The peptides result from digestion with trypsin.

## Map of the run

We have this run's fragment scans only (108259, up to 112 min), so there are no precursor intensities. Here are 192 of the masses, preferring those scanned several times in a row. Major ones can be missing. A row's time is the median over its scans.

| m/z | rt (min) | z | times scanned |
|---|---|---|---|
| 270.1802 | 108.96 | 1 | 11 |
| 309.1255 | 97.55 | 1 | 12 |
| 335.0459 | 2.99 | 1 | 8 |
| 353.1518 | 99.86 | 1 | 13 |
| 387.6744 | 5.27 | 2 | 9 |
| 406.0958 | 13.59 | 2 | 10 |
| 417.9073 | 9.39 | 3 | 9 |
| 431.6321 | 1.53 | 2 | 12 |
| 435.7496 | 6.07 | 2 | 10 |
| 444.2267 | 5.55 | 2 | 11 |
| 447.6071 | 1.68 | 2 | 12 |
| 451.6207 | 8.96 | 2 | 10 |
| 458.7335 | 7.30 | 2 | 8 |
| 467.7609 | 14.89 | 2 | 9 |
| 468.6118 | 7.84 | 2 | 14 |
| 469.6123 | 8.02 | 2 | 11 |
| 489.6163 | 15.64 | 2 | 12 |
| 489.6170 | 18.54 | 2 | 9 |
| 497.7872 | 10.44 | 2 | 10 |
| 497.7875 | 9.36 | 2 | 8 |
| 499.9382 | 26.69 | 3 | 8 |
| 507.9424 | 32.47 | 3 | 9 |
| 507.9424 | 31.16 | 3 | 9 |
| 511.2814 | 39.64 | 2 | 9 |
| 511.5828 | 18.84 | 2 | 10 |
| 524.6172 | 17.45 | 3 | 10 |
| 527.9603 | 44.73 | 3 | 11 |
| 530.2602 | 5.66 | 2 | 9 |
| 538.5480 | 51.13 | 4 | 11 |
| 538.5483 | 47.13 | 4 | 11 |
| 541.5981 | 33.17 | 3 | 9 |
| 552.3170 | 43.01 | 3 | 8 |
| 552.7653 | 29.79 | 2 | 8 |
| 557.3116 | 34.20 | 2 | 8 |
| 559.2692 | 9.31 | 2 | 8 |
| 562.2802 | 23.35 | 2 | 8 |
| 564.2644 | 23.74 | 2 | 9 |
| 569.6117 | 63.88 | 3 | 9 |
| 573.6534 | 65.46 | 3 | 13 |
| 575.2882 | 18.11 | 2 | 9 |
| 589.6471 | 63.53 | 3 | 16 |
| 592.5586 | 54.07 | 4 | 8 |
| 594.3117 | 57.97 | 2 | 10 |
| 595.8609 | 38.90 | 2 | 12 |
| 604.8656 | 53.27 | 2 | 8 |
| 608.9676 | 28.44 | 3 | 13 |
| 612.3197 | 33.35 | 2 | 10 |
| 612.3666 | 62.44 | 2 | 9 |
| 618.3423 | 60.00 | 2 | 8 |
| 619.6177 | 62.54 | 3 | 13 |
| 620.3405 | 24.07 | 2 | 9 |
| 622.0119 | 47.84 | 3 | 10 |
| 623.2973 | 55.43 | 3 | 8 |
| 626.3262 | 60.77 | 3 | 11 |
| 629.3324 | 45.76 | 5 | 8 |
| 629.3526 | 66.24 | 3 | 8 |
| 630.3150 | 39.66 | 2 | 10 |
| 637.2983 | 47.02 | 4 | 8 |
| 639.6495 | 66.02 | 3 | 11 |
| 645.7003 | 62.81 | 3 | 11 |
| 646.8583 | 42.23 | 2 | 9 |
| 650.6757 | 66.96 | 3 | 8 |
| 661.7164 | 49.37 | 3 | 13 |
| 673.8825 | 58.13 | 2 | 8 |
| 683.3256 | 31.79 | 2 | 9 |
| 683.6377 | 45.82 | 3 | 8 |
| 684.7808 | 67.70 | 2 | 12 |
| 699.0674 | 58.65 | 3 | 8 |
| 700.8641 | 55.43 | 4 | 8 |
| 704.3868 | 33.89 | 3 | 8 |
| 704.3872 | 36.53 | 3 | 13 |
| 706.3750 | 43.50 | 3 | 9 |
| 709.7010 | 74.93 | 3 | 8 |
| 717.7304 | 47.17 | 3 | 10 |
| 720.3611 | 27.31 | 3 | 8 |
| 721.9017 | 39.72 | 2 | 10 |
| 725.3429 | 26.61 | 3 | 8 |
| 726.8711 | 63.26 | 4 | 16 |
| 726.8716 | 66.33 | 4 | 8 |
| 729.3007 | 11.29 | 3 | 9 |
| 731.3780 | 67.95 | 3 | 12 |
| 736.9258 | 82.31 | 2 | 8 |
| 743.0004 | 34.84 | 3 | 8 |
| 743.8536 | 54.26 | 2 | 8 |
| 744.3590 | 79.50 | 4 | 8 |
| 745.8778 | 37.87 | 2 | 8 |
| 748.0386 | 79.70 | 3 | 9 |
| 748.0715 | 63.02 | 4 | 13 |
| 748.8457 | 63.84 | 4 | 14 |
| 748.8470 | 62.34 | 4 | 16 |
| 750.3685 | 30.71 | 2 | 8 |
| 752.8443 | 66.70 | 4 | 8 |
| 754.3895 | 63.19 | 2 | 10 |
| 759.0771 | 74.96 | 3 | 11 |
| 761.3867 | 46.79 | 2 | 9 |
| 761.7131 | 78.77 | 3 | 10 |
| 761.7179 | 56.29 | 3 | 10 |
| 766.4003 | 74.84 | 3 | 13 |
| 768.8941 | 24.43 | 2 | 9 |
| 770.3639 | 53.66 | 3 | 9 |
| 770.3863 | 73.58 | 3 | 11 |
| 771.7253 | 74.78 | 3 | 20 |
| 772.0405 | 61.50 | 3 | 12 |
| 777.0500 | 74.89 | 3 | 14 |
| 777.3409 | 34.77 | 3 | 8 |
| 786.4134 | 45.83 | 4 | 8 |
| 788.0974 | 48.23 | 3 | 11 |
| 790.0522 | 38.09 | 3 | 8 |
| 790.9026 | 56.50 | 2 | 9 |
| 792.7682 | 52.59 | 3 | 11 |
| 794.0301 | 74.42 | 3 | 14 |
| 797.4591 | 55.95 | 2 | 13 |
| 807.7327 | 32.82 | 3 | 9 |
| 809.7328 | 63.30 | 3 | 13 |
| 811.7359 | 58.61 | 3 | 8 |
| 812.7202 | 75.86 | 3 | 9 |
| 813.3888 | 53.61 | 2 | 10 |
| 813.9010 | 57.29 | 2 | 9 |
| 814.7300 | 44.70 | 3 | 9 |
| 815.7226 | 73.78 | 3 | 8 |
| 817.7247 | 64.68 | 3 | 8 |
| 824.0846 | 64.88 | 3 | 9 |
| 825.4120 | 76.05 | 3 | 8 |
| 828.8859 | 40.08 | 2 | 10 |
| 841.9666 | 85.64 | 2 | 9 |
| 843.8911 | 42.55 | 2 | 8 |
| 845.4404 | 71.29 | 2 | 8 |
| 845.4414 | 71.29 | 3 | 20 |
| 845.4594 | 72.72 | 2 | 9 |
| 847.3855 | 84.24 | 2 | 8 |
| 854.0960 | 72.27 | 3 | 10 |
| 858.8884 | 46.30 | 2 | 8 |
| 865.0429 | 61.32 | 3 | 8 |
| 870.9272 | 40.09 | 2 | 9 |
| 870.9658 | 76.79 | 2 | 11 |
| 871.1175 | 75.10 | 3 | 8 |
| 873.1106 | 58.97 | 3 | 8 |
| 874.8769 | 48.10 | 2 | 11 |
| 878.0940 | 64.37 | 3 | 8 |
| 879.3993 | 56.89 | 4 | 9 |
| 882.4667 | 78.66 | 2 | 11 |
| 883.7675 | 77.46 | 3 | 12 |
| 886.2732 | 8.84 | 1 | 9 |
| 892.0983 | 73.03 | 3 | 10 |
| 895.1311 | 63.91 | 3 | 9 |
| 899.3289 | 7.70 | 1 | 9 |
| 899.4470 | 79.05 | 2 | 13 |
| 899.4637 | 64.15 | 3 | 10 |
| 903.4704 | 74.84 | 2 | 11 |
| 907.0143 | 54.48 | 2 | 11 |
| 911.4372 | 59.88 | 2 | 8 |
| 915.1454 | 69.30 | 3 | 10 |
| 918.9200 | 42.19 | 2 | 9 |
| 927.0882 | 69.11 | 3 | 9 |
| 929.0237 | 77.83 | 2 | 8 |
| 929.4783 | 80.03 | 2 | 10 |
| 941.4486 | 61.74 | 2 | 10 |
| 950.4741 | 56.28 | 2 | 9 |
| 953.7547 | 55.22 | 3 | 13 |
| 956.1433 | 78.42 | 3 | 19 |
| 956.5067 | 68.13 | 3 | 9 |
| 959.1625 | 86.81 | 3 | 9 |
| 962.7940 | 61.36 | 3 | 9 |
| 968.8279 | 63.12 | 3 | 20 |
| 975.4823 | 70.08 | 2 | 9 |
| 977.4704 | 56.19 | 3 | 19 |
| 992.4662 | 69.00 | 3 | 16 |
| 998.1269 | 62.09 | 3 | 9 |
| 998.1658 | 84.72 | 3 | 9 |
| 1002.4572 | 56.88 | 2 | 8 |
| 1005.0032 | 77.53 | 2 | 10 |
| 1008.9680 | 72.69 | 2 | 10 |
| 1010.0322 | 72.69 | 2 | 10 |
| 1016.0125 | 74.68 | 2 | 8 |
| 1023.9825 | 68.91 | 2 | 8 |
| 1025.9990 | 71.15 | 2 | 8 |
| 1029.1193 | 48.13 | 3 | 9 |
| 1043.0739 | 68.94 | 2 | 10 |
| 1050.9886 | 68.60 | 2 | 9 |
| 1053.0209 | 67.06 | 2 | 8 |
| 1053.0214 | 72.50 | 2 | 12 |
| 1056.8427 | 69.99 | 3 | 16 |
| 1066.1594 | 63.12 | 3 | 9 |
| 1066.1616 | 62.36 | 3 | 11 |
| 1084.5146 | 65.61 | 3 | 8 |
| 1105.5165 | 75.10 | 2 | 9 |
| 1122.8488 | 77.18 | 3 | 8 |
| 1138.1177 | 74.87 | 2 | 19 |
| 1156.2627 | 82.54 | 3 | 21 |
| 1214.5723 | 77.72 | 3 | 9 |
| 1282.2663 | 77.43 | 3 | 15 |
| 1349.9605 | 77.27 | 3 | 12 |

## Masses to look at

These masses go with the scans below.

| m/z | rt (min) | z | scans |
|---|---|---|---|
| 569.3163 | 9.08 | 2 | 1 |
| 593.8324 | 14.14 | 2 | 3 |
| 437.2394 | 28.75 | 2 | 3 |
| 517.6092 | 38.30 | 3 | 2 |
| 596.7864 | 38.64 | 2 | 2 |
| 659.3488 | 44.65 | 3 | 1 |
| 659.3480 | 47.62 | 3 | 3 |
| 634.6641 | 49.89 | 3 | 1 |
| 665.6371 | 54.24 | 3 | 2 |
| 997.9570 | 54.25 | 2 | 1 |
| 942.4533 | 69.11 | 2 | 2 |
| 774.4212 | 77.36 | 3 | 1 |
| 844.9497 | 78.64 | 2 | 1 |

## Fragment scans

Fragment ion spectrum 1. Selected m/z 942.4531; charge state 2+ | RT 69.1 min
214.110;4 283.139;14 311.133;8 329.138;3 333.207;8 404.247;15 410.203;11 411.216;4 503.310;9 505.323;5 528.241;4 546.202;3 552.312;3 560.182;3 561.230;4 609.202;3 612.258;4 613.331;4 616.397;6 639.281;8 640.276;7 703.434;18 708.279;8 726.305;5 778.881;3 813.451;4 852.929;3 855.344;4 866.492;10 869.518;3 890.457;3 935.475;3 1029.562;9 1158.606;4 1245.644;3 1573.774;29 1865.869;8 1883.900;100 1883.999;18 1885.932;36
Proposed sequence: YFVNDSEYYSLVASVK
How sure: 99%
Alternatives: none found
Annotated peaks: y3+ 333.207, y4+ 404.247, y5+ 503.310, y6+ 616.397, y7+ 703.434, y8+ 866.492, y9+ 1029.562, y10+ 1158.606, y11+ 1245.644, y14+ 1573.774, b2+ 311.133, b3+ 410.203, b5+ 639.281, b6+ 726.305, b7+ 855.344, y14-NH3++ 778.881, a2+ 283.139, p+ 1883.900

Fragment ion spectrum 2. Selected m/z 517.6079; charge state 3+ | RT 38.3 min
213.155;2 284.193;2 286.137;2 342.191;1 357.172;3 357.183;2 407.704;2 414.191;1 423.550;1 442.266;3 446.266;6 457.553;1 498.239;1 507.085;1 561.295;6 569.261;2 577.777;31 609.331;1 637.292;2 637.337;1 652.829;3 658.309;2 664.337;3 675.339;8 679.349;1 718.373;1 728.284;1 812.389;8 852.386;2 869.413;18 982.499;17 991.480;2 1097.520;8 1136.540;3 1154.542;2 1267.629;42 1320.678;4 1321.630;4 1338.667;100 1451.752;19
Proposed sequence: VLAIGDIGHNDSIAR
How sure: 99%
Alternatives: none found
Annotated peaks: y4+ 446.266, y5+ 561.295, y6+ 675.339, y7+ 812.389, y8+ 869.413, y9+ 982.499, y10+ 1097.520, y11+ 1154.542, y11++ 577.777, y12+ 1267.629, y13+ 1338.667, y14+ 1451.752, b2+ 213.155, b3+ 284.193, y6-NH3+ 658.309, y8-NH3+ 852.386, y11-H2O+ 1136.540, y11-NH3++ 569.261, y13-NH3+ 1321.630, internal-IGD 286.137, internal-AIGD 357.172

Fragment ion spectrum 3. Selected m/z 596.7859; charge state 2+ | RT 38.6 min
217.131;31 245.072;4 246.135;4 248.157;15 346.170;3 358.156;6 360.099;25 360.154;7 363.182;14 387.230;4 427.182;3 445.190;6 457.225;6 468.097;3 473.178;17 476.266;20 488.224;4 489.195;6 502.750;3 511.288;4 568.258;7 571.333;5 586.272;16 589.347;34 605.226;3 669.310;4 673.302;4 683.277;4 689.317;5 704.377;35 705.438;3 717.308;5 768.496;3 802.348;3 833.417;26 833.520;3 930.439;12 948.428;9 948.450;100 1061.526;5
Proposed sequence: MIDEDLIDTK
How sure: 99%
Alternatives: none found
Annotated peaks: y2+ 248.157, y3+ 363.182, y4+ 476.266, y5+ 589.347, y6+ 704.377, y7+ 833.417, y8+ 948.450, y9+ 1061.526, b3+ 360.154, b4+ 489.195, b6+ 717.308, y5-H2O+ 571.333, y8-H2O+ 930.439, a2+ 217.131, internal-DE 245.072, internal-IDE 358.156, internal-DED 360.099, internal-DLID 457.225

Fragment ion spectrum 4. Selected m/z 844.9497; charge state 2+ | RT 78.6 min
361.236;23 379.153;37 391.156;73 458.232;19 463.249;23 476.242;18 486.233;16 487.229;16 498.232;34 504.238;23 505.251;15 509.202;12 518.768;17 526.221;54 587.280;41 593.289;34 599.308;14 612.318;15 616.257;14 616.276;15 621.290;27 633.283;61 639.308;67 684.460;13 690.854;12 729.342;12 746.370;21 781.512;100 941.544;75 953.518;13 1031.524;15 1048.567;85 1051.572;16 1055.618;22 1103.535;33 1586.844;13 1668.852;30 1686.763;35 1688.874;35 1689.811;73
Proposed sequence: ENFIEIC(+57.02)PPLIITK with an M+2 precursor
How sure: 90%
Alternatives: none found
Annotated peaks: y3+ 361.236, y6+ 684.460, y7+ 781.512, y8+ 941.544, b3+ 391.156, b4+ 504.238, b5+ 633.283, b6+ 746.370, b4-H2O+ 486.233, b5-NH3+ 616.257, b6-NH3+ 729.342

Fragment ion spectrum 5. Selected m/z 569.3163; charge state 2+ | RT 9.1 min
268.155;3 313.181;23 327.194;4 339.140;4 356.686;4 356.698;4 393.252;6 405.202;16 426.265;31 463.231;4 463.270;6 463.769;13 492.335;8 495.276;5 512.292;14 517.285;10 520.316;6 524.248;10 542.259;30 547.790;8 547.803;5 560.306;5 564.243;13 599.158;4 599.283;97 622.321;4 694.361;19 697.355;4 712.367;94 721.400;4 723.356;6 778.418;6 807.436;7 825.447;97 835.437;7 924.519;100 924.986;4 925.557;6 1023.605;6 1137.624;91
Proposed sequence: NVVLLGHGGSGK
How sure: 99%
Alternatives: none found
Annotated peaks: y5+ 405.202, y6+ 542.259, y7+ 599.283, y8+ 712.367, y8++ 356.686, y9+ 825.447, y10+ 924.519, y11+ 1023.605, y11++ 512.292, b3+ 313.181, b4+ 426.265, y6-H2O+ 524.248, y8-H2O+ 694.361, y9-H2O+ 807.436, p-H2O++ 560.306, p+ 1137.624, internal-HGGS 339.140

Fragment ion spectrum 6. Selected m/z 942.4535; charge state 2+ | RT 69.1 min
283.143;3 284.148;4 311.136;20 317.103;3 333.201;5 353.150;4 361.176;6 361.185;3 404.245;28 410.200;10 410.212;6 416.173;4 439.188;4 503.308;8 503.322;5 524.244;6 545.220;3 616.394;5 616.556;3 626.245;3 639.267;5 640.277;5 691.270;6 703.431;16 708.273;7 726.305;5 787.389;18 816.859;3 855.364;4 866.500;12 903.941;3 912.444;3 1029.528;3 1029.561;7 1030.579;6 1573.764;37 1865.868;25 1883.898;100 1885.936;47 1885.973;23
Same precursor as scan 1 and at about the same time. Shared peaks include that scan's b6+, y4+, y5+, y6+, y7+, y8+, y9+ and y14+.
Proposed sequence: YFVNDSEYYSLVASVK
How sure: 99%
Alternatives: none found
Annotated peaks: y4+ 404.245, y5+ 503.322, y6+ 616.394, y7+ 703.431, y8+ 866.500, y9+ 1029.561, y14+ 1573.764, y14++ 787.389, b2+ 311.136, b3+ 410.212, b4+ 524.244, b5+ 639.267, b6+ 726.305, b7+ 855.364, a2+ 283.143, p+ 1883.898, internal-FVN 361.185, internal-VNDS 416.173

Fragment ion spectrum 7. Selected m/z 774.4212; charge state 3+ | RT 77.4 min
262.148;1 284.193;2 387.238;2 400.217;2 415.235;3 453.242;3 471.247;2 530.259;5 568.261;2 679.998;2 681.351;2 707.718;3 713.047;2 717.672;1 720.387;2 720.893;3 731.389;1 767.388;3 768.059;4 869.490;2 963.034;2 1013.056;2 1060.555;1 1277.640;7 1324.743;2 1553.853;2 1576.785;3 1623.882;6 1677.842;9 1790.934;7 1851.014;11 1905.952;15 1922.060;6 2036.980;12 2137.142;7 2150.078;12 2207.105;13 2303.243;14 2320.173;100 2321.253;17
Proposed sequence: AINTANIALDAADRLWIPVQR
How sure: 90%
Alternatives: none found
Annotated peaks: y11+ 1324.743, y12++ 720.387, y14+ 1623.882, y16+ 1851.014, y17+ 1922.060, y19+ 2137.142, y19+++ 713.047, b4+ 400.217, y19-NH3++ 1060.555, b5-H2O+ 453.242, b7-NH3+ 681.351, p+ 2321.253, y12++ iso1 720.893

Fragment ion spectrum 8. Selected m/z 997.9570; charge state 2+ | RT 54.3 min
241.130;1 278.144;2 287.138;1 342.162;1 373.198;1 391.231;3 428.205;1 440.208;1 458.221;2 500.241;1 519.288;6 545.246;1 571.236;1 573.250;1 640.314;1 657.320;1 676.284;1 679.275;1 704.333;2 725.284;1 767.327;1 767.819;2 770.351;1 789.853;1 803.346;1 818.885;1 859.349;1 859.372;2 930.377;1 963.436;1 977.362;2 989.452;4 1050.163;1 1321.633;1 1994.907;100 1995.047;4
Proposed sequence: ATGEVMSIC(+57.02)HNFEGALMK
How sure: 90%
Alternatives: none found
Annotated peaks: y3+ 391.231, y5+ 519.288, y14++ 818.885, b5+ 458.221, b7+ 676.284, b14++ 767.327, b16++ 859.372, b5-H2O+ 440.208, p-NH3++ 989.452

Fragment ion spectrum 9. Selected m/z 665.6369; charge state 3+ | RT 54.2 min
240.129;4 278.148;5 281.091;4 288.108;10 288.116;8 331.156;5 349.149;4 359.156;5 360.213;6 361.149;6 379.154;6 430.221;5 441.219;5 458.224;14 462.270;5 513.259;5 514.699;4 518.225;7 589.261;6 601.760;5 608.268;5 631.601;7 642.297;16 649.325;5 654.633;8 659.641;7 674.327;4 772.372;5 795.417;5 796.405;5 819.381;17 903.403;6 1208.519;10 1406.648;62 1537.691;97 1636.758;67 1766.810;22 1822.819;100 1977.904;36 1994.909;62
Proposed sequence: ATGEVMSIC(+57.02)HNFEGALMK
How sure: 90%
Alternatives: none found
Annotated peaks: y2+ 278.148, y4+ 462.270, y7+ 795.417, y12+ 1406.648, y13+ 1537.691, y14+ 1636.758, y16+ 1822.819, b4+ 359.156, b5+ 458.224, b6+ 589.261, y16-NH3++ 903.403, p-H2O+++ 659.641, p+ 1994.909, internal-TGE 288.116, internal-SIC(+57.02) 361.149

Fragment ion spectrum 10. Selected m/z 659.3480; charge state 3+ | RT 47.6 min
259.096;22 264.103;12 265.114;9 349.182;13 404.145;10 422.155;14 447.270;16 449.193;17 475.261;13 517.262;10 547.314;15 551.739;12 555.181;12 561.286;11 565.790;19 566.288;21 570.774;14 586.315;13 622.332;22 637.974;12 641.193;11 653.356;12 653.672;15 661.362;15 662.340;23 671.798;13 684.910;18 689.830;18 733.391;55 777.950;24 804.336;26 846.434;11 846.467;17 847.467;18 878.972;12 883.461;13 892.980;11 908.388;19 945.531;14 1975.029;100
Proposed sequence: (+57.02)-YSNGEPVKVVIADTTIGR
How sure: 35%
Alternatives: none found
Annotated peaks: y5+ 547.314, y6+ 662.340, y7+ 733.391, y8+ 846.467, y9+ 945.531, y13++ 684.910, y15++ 777.950, b7+ 804.336, b10++ 565.790, b11++ 622.332, p-H2O+++ 653.356, p-NH3+++ 653.672, b10++ iso1 566.288, y8+ iso1 847.467

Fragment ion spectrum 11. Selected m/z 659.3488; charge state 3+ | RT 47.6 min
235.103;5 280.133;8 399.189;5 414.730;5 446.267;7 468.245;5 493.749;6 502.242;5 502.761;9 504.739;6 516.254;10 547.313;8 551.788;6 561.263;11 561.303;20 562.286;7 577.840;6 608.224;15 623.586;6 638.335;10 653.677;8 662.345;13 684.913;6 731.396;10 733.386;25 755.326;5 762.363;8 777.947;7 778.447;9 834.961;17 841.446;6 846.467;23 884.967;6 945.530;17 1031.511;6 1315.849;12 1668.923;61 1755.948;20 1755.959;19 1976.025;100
Proposed sequence: (+57.02)-YSNGEPVKVVIADTTIGR
How sure: 85%
Alternatives: none found
Annotated peaks: y4+ 446.267, y5+ 547.313, y6+ 662.345, y7+ 733.386, y8+ 846.467, y9+ 945.530, y13++ 684.913, y15++ 777.947, y16+ 1668.923, y16++ 834.961, y17+ 1755.959, b5+ 608.224, b9+ 1031.511, b9++ 516.254, y8-H2O++ 414.730, y11-H2O++ 577.840, a2+ 280.133, p-NH3+++ 653.677, p+ 1976.025, y15++ iso1 778.447

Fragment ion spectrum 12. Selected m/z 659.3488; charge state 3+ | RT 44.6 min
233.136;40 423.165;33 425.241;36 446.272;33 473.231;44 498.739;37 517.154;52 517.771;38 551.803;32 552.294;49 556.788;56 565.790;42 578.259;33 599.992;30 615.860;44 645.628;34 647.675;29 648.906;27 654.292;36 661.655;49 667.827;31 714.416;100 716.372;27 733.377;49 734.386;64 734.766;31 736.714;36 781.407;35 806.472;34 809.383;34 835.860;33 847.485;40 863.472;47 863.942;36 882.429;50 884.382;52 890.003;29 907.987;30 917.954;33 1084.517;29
Proposed sequence: (+57.02)-YSNGEPVKVVIADTTIGR
How sure: 25%
Alternatives: YSNGE(+57.02)PVKVVIADTTIGR - 5%; YSNGEPVK(+57.02)VVIADTTIGR - 5%
The peaks do not settle the modification site.
Annotated peaks under the best match: y4+ 446.272, y7+ 733.377, b10++ 565.790, b10-H2O++ 556.788, b16-H2O++ 863.942

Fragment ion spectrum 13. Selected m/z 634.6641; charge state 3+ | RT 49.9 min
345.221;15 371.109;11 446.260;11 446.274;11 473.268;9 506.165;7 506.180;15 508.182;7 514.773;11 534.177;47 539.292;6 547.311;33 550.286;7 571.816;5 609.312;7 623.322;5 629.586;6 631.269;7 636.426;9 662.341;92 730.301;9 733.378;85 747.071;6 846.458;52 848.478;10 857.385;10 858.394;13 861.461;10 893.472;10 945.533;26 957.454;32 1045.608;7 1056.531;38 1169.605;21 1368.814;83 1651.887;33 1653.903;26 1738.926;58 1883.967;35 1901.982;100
Against scan 11, the neutral mass is about 74.05 Da lighter. Shared peaks include scan 11's y4+, y5+, y6+, y7+, y8+ and y9+. Moved by the same mass: scan 11's b5+ to 534.177, b9+ to 957.454.
Proposed sequence: YSN(-17.03)GEPVKVVIADTTIGR
How sure: 70%
Alternatives: none found
Annotated peaks: y3+ 345.221, y4+ 446.274, y5+ 547.311, y6+ 662.341, y7+ 733.378, y8+ 846.458, y9+ 945.533, y9++ 473.268, y13+ 1368.814, y16+ 1651.887, y17+ 1738.926, b5+ 534.177, b7+ 730.301, b8+ 858.394, b9+ 957.454, b10+ 1056.531, b11+ 1169.605, y17-NH3++ 861.461, a5+ 506.180, p+ 1901.982

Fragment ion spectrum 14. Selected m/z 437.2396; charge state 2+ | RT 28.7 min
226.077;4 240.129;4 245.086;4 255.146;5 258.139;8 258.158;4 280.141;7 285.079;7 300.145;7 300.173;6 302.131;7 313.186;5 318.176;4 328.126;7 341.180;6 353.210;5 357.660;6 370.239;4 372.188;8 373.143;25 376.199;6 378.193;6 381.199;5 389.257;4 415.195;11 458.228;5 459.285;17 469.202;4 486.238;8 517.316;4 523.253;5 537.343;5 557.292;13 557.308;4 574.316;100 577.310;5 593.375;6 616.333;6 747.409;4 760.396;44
Proposed sequence: LWDALQK
How sure: 60%
Alternatives: none found
Annotated peaks: y4+ 459.285, y5+ 574.316, y6+ 760.396, b2+ 300.173, b3+ 415.195, b4+ 486.238, y2-NH3+ 258.139, y5-NH3+ 557.292, y6-NH3++ 372.188, internal-ALQ 313.186

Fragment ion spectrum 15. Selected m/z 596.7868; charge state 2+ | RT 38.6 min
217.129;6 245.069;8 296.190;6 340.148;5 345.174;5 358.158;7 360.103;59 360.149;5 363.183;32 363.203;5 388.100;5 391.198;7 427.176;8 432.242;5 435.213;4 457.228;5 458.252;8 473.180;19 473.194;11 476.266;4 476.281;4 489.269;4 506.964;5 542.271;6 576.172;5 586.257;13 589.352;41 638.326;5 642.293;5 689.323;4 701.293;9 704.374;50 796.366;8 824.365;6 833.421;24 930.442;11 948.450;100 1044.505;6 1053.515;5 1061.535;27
Same precursor as scan 3 and at about the same time. The peaks in common include scan 3's b3+, y3+, y4+, y5+, y6+, y7+, y8+ and y9+.
Proposed sequence: MIDEDLIDTK
How sure: 99%
Alternatives: none found
Annotated peaks: y3+ 363.183, y4+ 476.266, y5+ 589.352, y6+ 704.374, y7+ 833.421, y8+ 948.450, y9+ 1061.535, b3+ 360.149, y3-H2O+ 345.174, y4-H2O+ 458.252, y8-H2O+ 930.442, y9-NH3+ 1044.505, internal-IDE-H2O 340.148, internal-IDE 358.158, internal-DED 360.103, internal-DLID 457.228

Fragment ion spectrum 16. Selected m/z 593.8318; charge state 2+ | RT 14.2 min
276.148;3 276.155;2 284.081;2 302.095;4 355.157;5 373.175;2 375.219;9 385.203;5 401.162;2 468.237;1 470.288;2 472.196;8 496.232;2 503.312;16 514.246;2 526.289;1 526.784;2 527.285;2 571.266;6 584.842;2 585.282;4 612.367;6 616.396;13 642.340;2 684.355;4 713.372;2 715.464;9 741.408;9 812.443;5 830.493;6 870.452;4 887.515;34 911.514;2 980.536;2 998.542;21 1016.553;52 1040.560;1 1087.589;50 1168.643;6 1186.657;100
Proposed sequence: VAEGDVIKVEK
How sure: 99%
Alternatives: none found
Annotated peaks: y2+ 276.155, y3+ 375.219, y4+ 503.312, y5+ 616.396, y6+ 715.464, y7+ 830.493, y8+ 887.515, y9+ 1016.553, y10+ 1087.589, b5+ 472.196, b6+ 571.266, b7+ 684.355, b8+ 812.443, b9+ 911.514, b10+ 1040.560, y9-H2O+ 998.542, p+ 1186.657, internal-EGD 302.095, internal-GDVI 385.203, internal-EGDV 401.162

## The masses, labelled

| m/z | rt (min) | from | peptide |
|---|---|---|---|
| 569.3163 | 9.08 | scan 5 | NVVLLGHGGSGK |
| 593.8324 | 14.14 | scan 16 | VAEGDVIKVEK |
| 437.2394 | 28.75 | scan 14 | LWDALQK (uncertain) |
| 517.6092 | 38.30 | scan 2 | VLAIGDIGHNDSIAR |
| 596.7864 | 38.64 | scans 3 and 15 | MIDEDLIDTK |
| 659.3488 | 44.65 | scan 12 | (+57.02)-YSNGEPVKVVIADTTIGR (only a guess) |
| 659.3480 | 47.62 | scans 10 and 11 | (+57.02)-YSNGEPVKVVIADTTIGR |
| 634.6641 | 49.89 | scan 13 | YSN(-17.03)GEPVKVVIADTTIGR (uncertain) |
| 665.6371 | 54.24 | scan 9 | ATGEVMSIC(+57.02)HNFEGALMK |
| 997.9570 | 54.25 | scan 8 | ATGEVMSIC(+57.02)HNFEGALMK |
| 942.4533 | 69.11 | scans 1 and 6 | YFVNDSEYYSLVASVK |
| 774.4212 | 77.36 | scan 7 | AINTANIALDAADRLWIPVQR |
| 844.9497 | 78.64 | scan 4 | ENFIEIC(+57.02)PPLIITK with an M+2 precursor |